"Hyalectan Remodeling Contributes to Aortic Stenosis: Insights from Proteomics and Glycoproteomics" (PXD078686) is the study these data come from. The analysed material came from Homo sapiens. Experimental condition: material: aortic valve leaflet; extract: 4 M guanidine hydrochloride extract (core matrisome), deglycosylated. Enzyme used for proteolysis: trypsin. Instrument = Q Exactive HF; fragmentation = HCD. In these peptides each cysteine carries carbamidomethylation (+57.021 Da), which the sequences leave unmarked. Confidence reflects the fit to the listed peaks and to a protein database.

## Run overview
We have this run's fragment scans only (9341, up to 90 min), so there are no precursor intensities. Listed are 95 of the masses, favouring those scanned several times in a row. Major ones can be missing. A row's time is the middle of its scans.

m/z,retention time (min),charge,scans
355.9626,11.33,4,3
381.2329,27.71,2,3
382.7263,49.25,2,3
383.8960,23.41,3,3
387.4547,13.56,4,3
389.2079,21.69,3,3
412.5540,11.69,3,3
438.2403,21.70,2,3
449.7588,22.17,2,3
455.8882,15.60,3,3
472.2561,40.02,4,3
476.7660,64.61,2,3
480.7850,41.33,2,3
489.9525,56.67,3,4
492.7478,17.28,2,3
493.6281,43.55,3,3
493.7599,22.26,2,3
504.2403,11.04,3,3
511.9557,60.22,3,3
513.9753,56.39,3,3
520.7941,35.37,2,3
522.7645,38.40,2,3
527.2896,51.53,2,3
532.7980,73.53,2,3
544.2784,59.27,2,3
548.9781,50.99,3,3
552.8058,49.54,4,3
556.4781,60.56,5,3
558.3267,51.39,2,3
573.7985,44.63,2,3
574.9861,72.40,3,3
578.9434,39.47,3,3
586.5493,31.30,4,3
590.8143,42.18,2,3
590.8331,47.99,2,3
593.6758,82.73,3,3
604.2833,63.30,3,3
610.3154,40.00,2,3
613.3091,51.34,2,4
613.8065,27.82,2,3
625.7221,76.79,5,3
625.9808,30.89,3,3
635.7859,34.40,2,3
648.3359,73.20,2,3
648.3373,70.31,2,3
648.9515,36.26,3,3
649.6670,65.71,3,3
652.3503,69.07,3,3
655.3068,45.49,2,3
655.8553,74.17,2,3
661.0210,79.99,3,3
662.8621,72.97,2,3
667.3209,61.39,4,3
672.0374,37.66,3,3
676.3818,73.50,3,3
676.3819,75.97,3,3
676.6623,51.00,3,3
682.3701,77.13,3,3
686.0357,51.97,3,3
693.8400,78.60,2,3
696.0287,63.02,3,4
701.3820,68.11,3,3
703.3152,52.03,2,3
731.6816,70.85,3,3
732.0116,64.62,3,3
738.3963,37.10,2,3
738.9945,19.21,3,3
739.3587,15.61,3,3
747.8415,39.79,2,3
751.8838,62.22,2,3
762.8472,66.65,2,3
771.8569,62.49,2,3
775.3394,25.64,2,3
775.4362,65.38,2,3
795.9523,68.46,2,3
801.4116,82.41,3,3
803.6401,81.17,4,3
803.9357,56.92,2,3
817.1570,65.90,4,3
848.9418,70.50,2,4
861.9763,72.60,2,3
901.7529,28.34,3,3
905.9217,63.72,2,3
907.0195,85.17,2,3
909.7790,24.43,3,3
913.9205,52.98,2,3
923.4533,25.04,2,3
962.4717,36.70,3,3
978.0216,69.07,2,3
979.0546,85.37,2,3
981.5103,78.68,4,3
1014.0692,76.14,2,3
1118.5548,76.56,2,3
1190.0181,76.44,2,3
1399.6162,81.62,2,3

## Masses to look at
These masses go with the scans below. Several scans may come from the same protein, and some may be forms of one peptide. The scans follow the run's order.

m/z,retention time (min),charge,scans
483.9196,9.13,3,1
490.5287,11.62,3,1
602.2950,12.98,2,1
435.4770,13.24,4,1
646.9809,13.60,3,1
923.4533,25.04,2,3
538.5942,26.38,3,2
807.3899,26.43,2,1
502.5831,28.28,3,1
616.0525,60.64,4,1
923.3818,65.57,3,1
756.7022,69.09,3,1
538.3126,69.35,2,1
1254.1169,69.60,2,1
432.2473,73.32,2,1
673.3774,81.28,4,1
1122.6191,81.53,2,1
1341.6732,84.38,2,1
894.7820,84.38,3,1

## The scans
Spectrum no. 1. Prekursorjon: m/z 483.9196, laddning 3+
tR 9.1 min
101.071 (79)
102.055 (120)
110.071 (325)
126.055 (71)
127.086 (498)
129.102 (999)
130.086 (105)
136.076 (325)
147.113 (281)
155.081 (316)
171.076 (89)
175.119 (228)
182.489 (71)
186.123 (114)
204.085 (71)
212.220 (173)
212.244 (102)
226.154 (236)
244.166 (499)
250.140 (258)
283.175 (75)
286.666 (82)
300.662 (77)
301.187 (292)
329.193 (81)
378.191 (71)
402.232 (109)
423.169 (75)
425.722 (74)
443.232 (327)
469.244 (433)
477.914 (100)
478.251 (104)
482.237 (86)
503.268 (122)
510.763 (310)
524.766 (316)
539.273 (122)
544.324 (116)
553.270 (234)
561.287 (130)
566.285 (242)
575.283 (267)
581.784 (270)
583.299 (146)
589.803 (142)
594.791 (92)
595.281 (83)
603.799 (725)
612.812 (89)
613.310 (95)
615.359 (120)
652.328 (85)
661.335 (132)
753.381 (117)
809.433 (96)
ID: RRGETPTSYTGPK 99%
From: MAM domain-containing protein 2 (MAMDC2, Q7Z304)
Annotated peaks:
ion	m/z
y1	147.113
y2	244.166
y3	301.187
y4	402.232
y6	652.328
y7	753.381
y8 2+	425.722
b4 2+	250.140
b5 2+	300.662
b8 2+	443.232
b9 2+	524.766
b10 2+	575.283
b11 2+	603.799
y1-H2O	129.102
y1-NH3	130.086
y2-H2O	226.154
y3-H2O	283.175
b4-NH3	482.237
b5-NH3	583.299
b10-H2O 2+	566.285
b11-H2O 2+	594.791
b11-NH3 2+	595.281
precursor-H2O 3+	477.914
precursor-NH3 3+	478.251
internal GP-CO	127.086
internal GP	155.081
immonium E	102.055
immonium Y	136.076

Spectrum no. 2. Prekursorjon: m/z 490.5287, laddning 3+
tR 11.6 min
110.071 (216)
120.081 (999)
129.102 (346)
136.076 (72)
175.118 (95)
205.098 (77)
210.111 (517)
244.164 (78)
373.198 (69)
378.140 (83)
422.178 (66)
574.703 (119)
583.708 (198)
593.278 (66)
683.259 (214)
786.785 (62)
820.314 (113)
ID: FGVGCEHTCSCR 99%
From: Multiple epidermal growth factor-like domains protein 6 (MEGF6, O75095)
Annotated peaks:
ion	m/z
y1	175.118
y3	422.178
y5	683.259
y6	820.314
y9 2+	583.708
b2	205.098
y9-H2O 2+	574.703
immonium H	110.071
immonium F	120.081

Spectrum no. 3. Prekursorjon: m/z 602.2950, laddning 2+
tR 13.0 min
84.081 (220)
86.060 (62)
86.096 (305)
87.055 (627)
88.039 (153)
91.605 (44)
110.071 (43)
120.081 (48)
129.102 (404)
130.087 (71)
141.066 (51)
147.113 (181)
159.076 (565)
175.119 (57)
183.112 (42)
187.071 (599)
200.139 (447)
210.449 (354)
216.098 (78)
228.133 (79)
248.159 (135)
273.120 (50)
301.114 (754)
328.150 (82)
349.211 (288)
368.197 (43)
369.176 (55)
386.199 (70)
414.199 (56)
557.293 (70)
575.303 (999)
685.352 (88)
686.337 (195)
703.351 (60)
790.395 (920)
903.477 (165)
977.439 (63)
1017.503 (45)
ID: DANISQPETTK 99%
From: Apolipoprotein F (APOF, Q13790)
Annotated peaks:
ion	m/z
y1	147.113
y2	248.159
y3	349.211
y5	575.303
y7	790.395
y8	903.477
b2	187.071
b3	301.114
b4	414.199
y1-H2O	129.102
y1-NH3	130.087
y5-H2O	557.293
y6-H2O	685.352
y6-NH3	686.337
a1	88.039
a2	159.076
a3	273.120
internal NI-CO	200.139
internal SQ	216.098
internal NI	228.133
internal PET	328.150
immonium K-NH3	84.081
immonium L/I	86.096
immonium N	87.055

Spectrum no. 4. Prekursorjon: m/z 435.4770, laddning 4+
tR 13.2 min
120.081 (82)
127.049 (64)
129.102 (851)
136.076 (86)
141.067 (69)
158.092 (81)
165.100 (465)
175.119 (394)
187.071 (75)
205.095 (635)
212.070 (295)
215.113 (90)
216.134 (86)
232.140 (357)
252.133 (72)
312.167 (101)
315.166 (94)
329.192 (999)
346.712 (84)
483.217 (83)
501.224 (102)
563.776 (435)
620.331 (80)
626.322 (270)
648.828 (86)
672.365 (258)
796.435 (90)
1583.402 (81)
ID: GEKGEP(ox)GLRGEIGNPGR 65%
From: Collagen alpha-2(I) chain (COL1A2, P08123), if the peptide is right
Annotated peaks:
ion	m/z
y1	175.119
y2	232.140
y3	329.192
y3 2+	165.100
b2	187.071
b3	315.166
b5	501.224
b11 2+	563.776
b13 2+	648.828
y1-NH3	158.092
y2-NH3	215.113
y3-NH3	312.167
b5-H2O	483.217
internal P(ox)GLRGE	626.322

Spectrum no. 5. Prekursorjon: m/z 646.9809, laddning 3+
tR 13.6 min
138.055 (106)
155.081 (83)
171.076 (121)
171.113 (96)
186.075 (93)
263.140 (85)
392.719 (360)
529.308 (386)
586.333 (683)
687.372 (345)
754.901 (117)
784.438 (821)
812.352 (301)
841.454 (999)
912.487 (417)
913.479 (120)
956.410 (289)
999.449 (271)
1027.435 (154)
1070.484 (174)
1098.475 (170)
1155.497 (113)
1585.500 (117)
ID: GERGP(ox)P(ox)GESGAAGPTGPIGSR 35%
From: Collagen alpha-2(I) chain (COL1A2, P08123), if the peptide is right
Annotated peaks:
ion	m/z
y5	529.308
y6	586.333
y7	687.372
y8	784.438
y8 2+	392.719
y9	841.454
y10	912.487
b8	812.352
b10	956.410
b11	1027.435
b12	1098.475
b13	1155.497
a11	999.449
a12	1070.484
internal GP	155.081
internal GP(ox)	171.076
internal IG	171.113

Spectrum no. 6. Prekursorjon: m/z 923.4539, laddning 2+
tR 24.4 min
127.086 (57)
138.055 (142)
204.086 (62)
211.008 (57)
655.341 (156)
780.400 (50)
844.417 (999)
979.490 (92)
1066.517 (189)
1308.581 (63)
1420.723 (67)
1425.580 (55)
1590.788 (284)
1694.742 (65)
ID: TGPP(ox)GPSGISGPP(ox)GPP(ox)GP(ox)AGK 15%; or TGPP(ox)GPSGISGPP(ox)GP(ox)P(ox)GPAGK 15%
The doubt is over which residue is modified.
From: Collagen alpha-2(I) chain (COL1A2, P08123), if the peptide is right
Annotated peaks (first sequence):
ion	m/z
y7	655.341
y11	979.490
y12	1066.517
y16	1420.723
y18	1590.788
y19 2+	844.417
b9	780.400

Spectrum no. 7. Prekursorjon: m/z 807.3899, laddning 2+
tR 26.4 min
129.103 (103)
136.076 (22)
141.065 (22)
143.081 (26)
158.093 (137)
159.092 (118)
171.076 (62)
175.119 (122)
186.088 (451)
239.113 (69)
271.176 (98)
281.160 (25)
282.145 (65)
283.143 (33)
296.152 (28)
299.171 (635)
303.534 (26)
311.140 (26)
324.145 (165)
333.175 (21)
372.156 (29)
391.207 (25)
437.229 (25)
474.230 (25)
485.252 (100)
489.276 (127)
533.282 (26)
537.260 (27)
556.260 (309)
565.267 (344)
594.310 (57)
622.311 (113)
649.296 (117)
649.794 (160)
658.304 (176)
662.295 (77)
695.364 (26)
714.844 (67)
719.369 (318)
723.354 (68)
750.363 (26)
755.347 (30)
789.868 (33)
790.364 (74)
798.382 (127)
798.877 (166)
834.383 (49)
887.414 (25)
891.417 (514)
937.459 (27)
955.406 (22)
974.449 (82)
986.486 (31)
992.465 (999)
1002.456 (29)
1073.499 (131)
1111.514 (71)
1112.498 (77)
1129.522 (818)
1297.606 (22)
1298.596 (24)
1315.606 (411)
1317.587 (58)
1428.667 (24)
ID: NALWHTGDTESQVR 99%
From: Cartilage oligomeric matrix protein (COMP, P49747)
Annotated peaks:
ion	m/z
y1	175.119
y4	489.276
y6	719.369
y7	834.383
y8	891.417
y9	992.465
y10	1129.522
y10 2+	565.267
y11	1315.606
y11 2+	658.304
y12	1428.667
y12 2+	714.844
y13 2+	750.363
b2	186.088
b3	299.171
b4	485.252
b5	622.311
b6	723.354
y9-H2O	974.449
y10-H2O	1111.514
y10-NH3	1112.498
y10-H2O 2+	556.260
y11-H2O	1297.606
y11-H2O 2+	649.296
y11-NH3 2+	649.794
b3-H2O	281.160
b3-NH3	282.145
b12-NH3 2+	662.295
a2	158.093
a3	271.176
a6	695.364
precursor-H2O 2+	798.382
precursor-NH3 2+	798.877
internal HT	239.113
internal WH-CO	296.152
internal WH	324.145
internal LWH	437.229
immonium W	159.092

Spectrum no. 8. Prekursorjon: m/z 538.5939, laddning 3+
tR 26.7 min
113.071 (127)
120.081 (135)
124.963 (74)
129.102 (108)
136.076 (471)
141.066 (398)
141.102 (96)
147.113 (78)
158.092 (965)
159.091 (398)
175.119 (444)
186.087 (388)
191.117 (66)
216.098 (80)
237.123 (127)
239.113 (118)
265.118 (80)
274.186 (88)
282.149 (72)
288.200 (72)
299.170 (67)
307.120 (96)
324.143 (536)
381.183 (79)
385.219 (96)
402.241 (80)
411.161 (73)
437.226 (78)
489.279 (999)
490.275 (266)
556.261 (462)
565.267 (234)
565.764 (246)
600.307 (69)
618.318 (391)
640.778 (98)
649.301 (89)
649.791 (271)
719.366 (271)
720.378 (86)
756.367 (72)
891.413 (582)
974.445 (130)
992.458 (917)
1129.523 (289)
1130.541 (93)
Same neutral mass as scan 7, at another charge and at about the same time. The peaks in common include scan 7's b3, y1, y4, y6, y8, y9, y10 and y10 2+.
ID: NALWHTGDTESQVR 99%
From: Cartilage oligomeric matrix protein (COMP, P49747)
Annotated peaks:
ion	m/z
y1	175.119
y2	274.186
y3	402.241
y4	489.279
y5	618.318
y6	719.366
y8	891.413
y9	992.458
y10	1129.523
y10 2+	565.267
b2	186.087
b3	299.170
y3-NH3	385.219
y5-H2O	600.307
y9-H2O	974.445
y10-H2O 2+	556.261
y11-H2O 2+	649.301
y11-NH3 2+	649.791
b3-NH3	282.149
a2	158.092
internal SQ	216.098
internal HT	239.113
internal WH	324.143
internal HTGD	411.161
internal LWH	437.226
immonium W	159.091
y10 2+ 13C	565.764

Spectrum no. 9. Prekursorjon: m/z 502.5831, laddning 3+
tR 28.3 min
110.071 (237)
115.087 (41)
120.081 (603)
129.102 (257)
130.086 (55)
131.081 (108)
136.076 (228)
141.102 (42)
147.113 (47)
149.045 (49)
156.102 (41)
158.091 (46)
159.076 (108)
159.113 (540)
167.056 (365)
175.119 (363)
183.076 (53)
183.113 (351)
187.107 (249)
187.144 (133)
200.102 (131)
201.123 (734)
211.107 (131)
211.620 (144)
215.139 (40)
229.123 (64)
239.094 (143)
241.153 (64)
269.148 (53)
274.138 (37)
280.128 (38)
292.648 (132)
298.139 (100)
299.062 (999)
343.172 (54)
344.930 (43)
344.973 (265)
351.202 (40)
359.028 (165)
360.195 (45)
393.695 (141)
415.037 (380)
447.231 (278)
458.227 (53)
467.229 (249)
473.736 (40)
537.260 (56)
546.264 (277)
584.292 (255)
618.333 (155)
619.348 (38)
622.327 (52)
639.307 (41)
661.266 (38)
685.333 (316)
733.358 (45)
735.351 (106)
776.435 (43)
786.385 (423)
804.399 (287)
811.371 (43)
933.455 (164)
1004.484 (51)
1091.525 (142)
ID: EVSVSAFTTHSQGR 99%
From: Tsukushi (TSKU, Q8WUA8)
Annotated peaks:
ion	m/z
y1	175.119
y3	360.195
y4	447.231
y5	584.292
y5 2+	292.648
y6	685.333
y6 2+	343.172
y7	786.385
y7 2+	393.695
y8	933.455
y8 2+	467.229
y9	1004.484
y10	1091.525
y10 2+	546.264
y12 2+	639.307
y1-NH3	158.091
y8-H2O 2+	458.227
y10-H2O 2+	537.260
b2-H2O	211.107
b3-H2O	298.139
a2	201.123
internal SA-CO	131.081
internal SA	159.076
internal VS-CO	159.113
internal VS	187.107
internal SVS	274.138
immonium H	110.071
immonium F	120.081

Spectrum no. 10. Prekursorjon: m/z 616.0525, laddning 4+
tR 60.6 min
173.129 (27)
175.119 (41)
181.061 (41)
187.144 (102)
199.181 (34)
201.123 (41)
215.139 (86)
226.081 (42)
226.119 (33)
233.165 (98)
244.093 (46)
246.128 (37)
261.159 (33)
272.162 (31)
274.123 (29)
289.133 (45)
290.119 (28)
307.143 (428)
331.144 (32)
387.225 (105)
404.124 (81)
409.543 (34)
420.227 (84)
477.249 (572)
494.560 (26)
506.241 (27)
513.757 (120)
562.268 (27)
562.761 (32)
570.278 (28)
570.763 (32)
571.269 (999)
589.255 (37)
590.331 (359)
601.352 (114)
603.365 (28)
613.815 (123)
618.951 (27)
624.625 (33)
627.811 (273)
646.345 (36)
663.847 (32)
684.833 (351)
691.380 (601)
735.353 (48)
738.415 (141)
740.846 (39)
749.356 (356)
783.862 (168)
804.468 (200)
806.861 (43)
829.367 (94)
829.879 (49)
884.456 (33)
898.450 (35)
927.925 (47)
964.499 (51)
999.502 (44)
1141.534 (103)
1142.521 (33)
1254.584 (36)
ID: RLNLTHCQDIN(deam)ECLTLGLCK selected as M+2 40%; or RLN(deam)LTHCQDINECLTLGLCK selected as M+2 30%; or RLNLTHCQ(deam)DINECLTLGLCK selected as M+2 10%; or RLNLTHCQDINECLTLGLCK selected as M+3 5%
The extra dalton could be deamidation or an isotope peak.
From: Latent-transforming growth factor beta-binding protein 2 (LTBP2, Q14767)
Annotated peaks (first sequence):
ion	m/z
y2	307.143
y3	420.227
y4	477.249
y5	590.331
y6	691.380
y7	804.468
y8	964.499
y2-H2O	289.133
y2-NH3	290.119
internal TLG	272.162
internal GLC	331.144
internal CQD	404.124

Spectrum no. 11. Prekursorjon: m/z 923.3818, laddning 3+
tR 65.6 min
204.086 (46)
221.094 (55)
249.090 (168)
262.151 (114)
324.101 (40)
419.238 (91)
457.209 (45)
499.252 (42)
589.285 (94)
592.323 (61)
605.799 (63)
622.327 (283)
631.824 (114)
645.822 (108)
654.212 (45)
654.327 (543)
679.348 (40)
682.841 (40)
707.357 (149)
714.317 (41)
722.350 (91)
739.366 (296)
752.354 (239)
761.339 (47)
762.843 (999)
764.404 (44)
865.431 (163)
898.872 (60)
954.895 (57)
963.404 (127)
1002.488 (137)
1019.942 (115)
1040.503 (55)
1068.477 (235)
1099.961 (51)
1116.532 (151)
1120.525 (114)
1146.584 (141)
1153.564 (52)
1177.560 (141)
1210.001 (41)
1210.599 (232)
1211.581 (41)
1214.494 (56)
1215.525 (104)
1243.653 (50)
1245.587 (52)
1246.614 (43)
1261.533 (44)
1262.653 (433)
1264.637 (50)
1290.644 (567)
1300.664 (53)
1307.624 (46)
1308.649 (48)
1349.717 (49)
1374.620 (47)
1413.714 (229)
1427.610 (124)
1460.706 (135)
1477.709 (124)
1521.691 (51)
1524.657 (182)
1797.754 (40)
ID: M(ox)TTGYCIECDFEENHLCGFVNR 99%
From: MAM domain-containing protein 2 (MAMDC2, Q7Z304)
Annotated peaks:
ion	m/z
y5	592.323
y6	752.354
y7	865.431
y8	1002.488
y9	1116.532
y10	1245.587
y11	1374.620
y12	1521.691
y12 2+	761.339
y14 2+	898.872
y15 2+	963.404
y16 2+	1019.942
y17 2+	1099.961
y19 2+	1210.001
b2	249.090
y15-NH3 2+	954.895
a2	221.094

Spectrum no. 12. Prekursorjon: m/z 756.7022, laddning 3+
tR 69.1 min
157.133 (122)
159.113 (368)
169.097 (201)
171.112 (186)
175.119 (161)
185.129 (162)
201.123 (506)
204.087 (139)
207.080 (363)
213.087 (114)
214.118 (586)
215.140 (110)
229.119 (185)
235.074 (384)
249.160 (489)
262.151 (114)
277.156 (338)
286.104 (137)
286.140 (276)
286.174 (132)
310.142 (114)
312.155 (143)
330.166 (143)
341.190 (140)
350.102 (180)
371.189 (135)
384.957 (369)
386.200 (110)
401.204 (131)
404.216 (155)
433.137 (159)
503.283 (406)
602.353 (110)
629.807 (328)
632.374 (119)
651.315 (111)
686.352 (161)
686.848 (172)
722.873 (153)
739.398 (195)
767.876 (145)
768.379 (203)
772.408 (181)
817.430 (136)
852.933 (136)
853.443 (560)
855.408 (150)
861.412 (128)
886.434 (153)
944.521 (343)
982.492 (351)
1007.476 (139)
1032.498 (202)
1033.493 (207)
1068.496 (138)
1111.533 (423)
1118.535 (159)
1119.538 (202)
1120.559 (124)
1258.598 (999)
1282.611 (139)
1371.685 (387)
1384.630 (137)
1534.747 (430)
ID: M(ox)SDTLAVYIFEENHVVQEK 99%
From: MAM domain-containing protein 2 (MAMDC2, Q7Z304)
Annotated peaks:
ion	m/z
y3	404.216
y4	503.283
y5	602.353
y6	739.398
y7	853.443
y8	982.492
y9	1111.533
y10	1258.598
y10 2+	629.807
y11	1371.685
y11 2+	686.352
y12	1534.747
y12 2+	767.876
y13 2+	817.430
y14 2+	852.933
b2	235.074
b3	350.102
y3-H2O	386.200
b3-CH4SO	286.104
b4-H2O	433.137
a2	207.080
internal LA-CO	157.133
internal AV	171.112
internal LA	185.129
internal TL	215.140
internal YI-CO	249.160
internal YI	277.156
internal TLA	286.174
internal DTL-H2O	312.155
internal DTL	330.166
internal DTLA	401.204
y11 2+ 13C	686.848
y12 2+ 13C	768.379

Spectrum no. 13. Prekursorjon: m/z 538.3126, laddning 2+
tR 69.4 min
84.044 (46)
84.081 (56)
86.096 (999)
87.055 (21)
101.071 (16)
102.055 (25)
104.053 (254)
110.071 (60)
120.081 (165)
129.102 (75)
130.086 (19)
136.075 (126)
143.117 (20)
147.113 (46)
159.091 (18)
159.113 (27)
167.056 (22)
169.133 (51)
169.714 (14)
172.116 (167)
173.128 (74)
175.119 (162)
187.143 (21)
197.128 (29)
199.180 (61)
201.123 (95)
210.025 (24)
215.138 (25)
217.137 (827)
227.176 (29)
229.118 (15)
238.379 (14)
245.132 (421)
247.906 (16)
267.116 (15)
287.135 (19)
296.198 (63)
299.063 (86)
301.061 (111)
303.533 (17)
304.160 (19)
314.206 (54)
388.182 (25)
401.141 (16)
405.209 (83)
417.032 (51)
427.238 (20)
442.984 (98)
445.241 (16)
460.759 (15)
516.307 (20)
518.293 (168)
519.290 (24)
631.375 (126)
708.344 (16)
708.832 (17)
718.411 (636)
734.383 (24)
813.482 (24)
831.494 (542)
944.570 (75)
ID: MLISILTER 99%
From: Annexin A3 (ANXA3, P12429)
Annotated peaks:
ion	m/z
y1	175.119
y2	304.160
y3	405.209
y4	518.293
y5	631.375
y6	718.411
y7	831.494
y8	944.570
b2	245.132
y2-NH3	287.135
y3-NH3	388.182
y7-H2O	813.482
b4-H2O	427.238
a2	217.137
internal IS-CO	173.128
internal LT-CO	187.143
internal LT-H2O	197.128
internal LI-CO	199.180
internal IS	201.123
internal LT	215.138
internal LI	227.176
internal LIS-H2O	296.198
internal LIS	314.206
immonium E-H2O	84.044
immonium L/I	86.096
immonium E	102.055
immonium M	104.053

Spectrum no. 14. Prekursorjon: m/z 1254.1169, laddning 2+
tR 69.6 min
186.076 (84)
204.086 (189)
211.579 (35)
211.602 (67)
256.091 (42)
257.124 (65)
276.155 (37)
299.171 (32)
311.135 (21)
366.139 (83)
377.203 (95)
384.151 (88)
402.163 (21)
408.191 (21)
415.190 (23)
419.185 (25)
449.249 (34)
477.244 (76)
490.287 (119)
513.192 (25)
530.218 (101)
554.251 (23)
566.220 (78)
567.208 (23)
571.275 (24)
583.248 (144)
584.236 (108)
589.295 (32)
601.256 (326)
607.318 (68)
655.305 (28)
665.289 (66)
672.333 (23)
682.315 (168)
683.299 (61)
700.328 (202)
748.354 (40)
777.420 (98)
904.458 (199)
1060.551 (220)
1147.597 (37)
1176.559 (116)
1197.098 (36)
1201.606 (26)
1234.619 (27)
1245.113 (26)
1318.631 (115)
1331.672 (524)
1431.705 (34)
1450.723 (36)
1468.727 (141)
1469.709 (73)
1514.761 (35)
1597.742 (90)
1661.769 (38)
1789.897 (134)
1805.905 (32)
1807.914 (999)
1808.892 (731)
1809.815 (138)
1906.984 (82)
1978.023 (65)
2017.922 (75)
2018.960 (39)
ID: DGTQQAVPLEHPSSPWGLN(deam)LTEK selected as M+2 90%
From: Latent-transforming growth factor beta-binding protein 2 (LTBP2, Q14767)
Annotated peaks:
ion	m/z
y2	276.155
y3	377.203
y4	490.287
y16	1805.905
b4	402.163
b5	530.218
b6	601.256
b7	700.328
b11	1176.559
b3-H2O	256.091
b4-H2O	384.151
b5-NH3	513.192
b6-H2O	583.248
b6-NH3	584.236
b7-H2O	682.315
b7-NH3	683.299
a7	672.333
internal QAV	299.171
internal GTQQ	415.190
internal PLEH	477.244

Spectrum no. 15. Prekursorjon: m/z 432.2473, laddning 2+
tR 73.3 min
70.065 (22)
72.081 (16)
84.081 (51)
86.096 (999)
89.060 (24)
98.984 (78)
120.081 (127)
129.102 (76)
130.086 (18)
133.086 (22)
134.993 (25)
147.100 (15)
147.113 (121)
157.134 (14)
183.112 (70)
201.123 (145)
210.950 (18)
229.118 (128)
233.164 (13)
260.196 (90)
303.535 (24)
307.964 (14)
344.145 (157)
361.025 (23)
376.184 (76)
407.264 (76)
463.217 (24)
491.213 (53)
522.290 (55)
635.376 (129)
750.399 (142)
ID: LDLDFLK 99%
From: KN motif and ankyrin repeat domain-containing protein 2 (KANK2, Q63ZY3) (or a close relative)
Annotated peaks:
ion	m/z
y1	147.113
y2	260.196
y3	407.264
y4	522.290
y5	635.376
y6	750.399
b2	229.118
y1-H2O	129.102
y1-NH3	130.086
a2	201.123
internal DLD	344.145
internal LDF	376.184
internal DLDF	491.213
immonium K-NH3	84.081
immonium L/I	86.096
immonium F	120.081

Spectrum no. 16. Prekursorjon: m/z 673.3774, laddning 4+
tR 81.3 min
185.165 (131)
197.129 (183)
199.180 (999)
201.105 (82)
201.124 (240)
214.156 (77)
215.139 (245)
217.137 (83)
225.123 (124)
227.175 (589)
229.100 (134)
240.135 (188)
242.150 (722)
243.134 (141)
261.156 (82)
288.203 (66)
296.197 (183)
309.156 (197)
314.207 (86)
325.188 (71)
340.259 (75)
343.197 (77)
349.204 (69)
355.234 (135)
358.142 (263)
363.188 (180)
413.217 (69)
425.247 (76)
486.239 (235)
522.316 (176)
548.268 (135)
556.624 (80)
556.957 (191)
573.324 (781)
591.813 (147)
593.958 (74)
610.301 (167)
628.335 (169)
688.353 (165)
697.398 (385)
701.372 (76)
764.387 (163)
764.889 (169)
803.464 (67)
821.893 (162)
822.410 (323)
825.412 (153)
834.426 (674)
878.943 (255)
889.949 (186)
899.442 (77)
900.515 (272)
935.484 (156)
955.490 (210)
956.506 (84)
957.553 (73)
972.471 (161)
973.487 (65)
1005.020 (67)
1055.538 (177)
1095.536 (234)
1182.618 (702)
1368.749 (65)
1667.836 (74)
ID: LILQLTVLEPMEKPIFHDPISEK 99%
From: Matrix-remodeling-associated protein 5 (MXRA5, Q9NR99)
Annotated peaks:
ion	m/z
y3	363.188
y5	573.324
y6	688.353
y7	825.412
y8	972.471
y10	1182.618
y10 2+	591.813
y14	1667.836
y14 2+	834.426
y14 3+	556.624
y16 2+	955.490
y17 2+	1005.020
y18 2+	1055.538
b2	227.175
b3	340.259
b14 2+	803.464
y15-H2O 2+	889.949
a2	199.180
internal LT-H2O	197.129
internal PM-CO	201.105
internal TV	201.124
internal LQ-CO	214.156
internal LT	215.139
internal LE-H2O	225.123
internal PM	229.100
internal LQ	242.150
internal LE	243.134
internal LTV-H2O	296.197
internal LTV	314.207
internal QLT-H2O	325.188
internal QLT	343.197
internal ILQ	355.234
internal EPM	358.142
internal PMEK	486.239
internal PIFHD	610.301

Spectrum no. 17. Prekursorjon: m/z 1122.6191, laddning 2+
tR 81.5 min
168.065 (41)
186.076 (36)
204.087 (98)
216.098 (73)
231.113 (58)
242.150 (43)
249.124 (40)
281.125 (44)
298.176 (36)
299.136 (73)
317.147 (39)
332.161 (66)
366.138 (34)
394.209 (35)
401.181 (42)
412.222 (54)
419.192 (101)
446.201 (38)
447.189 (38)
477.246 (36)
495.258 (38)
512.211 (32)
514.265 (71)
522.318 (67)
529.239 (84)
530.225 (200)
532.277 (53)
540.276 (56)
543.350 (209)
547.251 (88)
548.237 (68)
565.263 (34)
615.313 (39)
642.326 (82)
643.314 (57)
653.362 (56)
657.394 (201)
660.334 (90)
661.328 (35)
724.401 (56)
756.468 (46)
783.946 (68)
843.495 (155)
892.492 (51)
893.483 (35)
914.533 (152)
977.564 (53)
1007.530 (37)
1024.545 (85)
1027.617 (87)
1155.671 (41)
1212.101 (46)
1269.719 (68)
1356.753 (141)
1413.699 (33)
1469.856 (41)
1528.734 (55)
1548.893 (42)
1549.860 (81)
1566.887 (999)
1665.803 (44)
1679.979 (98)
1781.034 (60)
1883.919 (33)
ID: QSTFTLPLSNQLASVNPSLVK 99%
From: Latent-transforming growth factor beta-binding protein 2 (LTBP2, Q14767)
Annotated peaks:
ion	m/z
y5	543.350
y6	657.394
y7	756.468
y8	843.495
y9	914.533
y10	1027.617
y11	1155.671
y12	1269.719
y13	1356.753
y15	1566.887
y15 2+	783.946
y16	1679.979
y17	1781.034
b2	216.098
b3	317.147
b5	565.263
y15-H2O	1548.893
y15-NH3	1549.860
b3-H2O	299.136
b4-H2O	446.201
b4-NH3	447.189
b5-H2O	547.251
b5-NH3	548.237
b6-H2O	660.334
b6-NH3	661.328
internal TF-H2O	231.113
internal QL	242.150
internal TF	249.124
internal PLS	298.176
internal PLSN	412.222
internal PLSNQ	540.276
internal PLSNQL	653.362

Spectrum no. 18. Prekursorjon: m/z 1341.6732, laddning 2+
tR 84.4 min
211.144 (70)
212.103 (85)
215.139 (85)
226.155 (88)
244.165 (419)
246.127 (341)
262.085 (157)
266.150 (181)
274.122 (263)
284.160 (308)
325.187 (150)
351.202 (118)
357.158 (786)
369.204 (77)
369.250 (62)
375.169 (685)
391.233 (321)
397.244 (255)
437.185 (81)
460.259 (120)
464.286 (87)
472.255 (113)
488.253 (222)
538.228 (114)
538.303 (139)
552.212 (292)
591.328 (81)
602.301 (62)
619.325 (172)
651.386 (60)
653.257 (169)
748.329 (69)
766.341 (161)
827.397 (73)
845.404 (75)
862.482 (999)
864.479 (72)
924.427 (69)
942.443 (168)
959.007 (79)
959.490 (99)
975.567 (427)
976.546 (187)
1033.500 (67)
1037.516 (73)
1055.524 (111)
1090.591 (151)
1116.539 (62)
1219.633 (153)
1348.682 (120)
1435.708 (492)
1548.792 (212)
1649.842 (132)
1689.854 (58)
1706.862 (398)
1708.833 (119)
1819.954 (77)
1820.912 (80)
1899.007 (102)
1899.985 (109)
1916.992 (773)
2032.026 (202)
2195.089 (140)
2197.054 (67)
ID: ITCIYDPLGTISEEDLPNLFFPK 99%
From: Olfactomedin-like protein 1 (OLFML1, Q6UWY5)
Annotated peaks:
ion	m/z
y2	244.165
y3	391.233
y4	538.303
y5	651.386
y7	862.482
y8	975.567
y9	1090.591
y10	1219.633
y11	1348.682
y12	1435.708
y13	1548.792
y14	1649.842
y15	1706.862
y16	1819.954
y17	1916.992
y17 2+	959.007
y18	2032.026
y19	2195.089
b2	215.139
b3	375.169
b4	488.253
b6	766.341
b9	1033.500
y2-H2O	226.155
y17-NH3	1899.985
b3-H2O	357.158
b6-H2O	748.329
b10-H2O	1116.539
a4	460.259
internal PL	211.144
internal PN	212.103
internal CI-CO	246.127
internal TC	262.085
internal CI	274.122
internal LPN	325.187
internal CIY	437.185
internal PNLF	472.255
internal TCIY	538.228
internal CIYD	552.212
internal PNLFF	619.325

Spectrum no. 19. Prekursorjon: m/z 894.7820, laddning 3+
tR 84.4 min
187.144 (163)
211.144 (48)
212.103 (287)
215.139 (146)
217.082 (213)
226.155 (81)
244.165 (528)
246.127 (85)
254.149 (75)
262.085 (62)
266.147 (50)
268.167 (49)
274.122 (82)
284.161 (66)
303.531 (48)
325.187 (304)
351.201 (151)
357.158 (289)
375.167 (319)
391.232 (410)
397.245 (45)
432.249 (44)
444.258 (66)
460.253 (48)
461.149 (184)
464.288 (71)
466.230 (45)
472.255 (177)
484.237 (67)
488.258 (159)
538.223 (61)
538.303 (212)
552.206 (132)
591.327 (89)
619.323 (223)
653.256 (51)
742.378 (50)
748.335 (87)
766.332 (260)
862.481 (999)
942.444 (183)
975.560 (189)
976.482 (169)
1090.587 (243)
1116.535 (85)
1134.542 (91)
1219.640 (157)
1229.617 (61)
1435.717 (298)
Same neutral mass as scan 18, at another charge and at about the same time. The peaks in common include scan 18's y2, y3, y4, y7, y8, y9, y10 and y12.
ID: ITCIYDPLGTISEEDLPNLFFPK 99%
From: Olfactomedin-like protein 1 (OLFML1, Q6UWY5)
Annotated peaks:
ion	m/z
y2	244.165
y3	391.232
y4	538.303
y7	862.481
y8	975.560
y9	1090.587
y10	1219.640
y12	1435.717
b2	215.139
b3	375.167
b4	488.258
b6	766.332
b8	976.482
b10	1134.542
y2-H2O	226.155
b3-H2O	357.158
b6-H2O	748.335
b10-H2O	1116.535
b11-H2O	1229.617
a2	187.144
internal PL	211.144
internal PN	212.103
internal SE	217.082
internal CI-CO	246.127
internal TC	262.085
internal PLG	268.167
internal CI	274.122
internal LPN	325.187
internal SEED	461.149
internal PNLF	472.255
internal PNLFF	619.323

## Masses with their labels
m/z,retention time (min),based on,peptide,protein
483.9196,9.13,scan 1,RRGETPTSYTGPK,MAMDC2
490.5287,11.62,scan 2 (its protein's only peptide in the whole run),FGVGCEHTCSCR,MEGF6 (rests on one peptide)
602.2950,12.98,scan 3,DANISQPETTK,APOF
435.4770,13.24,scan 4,GEKGEP(ox)GLRGEIGNPGR (uncertain),"COL1A2, if the peptide is right"
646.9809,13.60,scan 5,GERGP(ox)P(ox)GESGAAGPTGPIGSR (only a guess),"COL1A2, if the peptide is right"
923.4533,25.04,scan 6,TGPP(ox)GPSGISGPP(ox)GPP(ox)GP(ox)AGK (only a guess),"COL1A2, if the peptide is right"
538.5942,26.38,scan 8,NALWHTGDTESQVR,COMP
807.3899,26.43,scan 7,NALWHTGDTESQVR,COMP
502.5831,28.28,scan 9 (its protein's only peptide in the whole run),EVSVSAFTTHSQGR,TSKU (rests on one peptide)
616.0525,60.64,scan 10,RLNLTHCQDIN(deam)ECLTLGLCK selected as M+2 (uncertain),LTBP2
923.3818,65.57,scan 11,M(ox)TTGYCIECDFEENHLCGFVNR,MAMDC2
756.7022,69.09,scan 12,M(ox)SDTLAVYIFEENHVVQEK,MAMDC2
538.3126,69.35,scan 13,MLISILTER,ANXA3
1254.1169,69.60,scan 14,DGTQQAVPLEHPSSPWGLN(deam)LTEK selected as M+2,LTBP2
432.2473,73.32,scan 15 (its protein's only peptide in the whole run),LDLDFLK,KANK2 (or a close relative) (rests on one peptide)
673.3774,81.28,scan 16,LILQLTVLEPMEKPIFHDPISEK,MXRA5
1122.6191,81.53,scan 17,QSTFTLPLSNQLASVNPSLVK,LTBP2
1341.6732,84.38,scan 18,ITCIYDPLGTISEEDLPNLFFPK,OLFML1
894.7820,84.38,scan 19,ITCIYDPLGTISEEDLPNLFFPK,OLFML1

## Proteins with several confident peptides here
- Scans 1, 11 and 12: 3 peptides of MAM domain-containing protein 2 (MAMDC2, Q7Z304). These scans cover residues 162-183, 424-442 and 531-543 of its 686 residues.
- Scans 10, 14 and 17: 3 peptides of Latent-transforming growth factor beta-binding protein 2 (LTBP2, Q14767). These scans cover residues 325-347, 455-475 and 614-633 of its 1821 residues.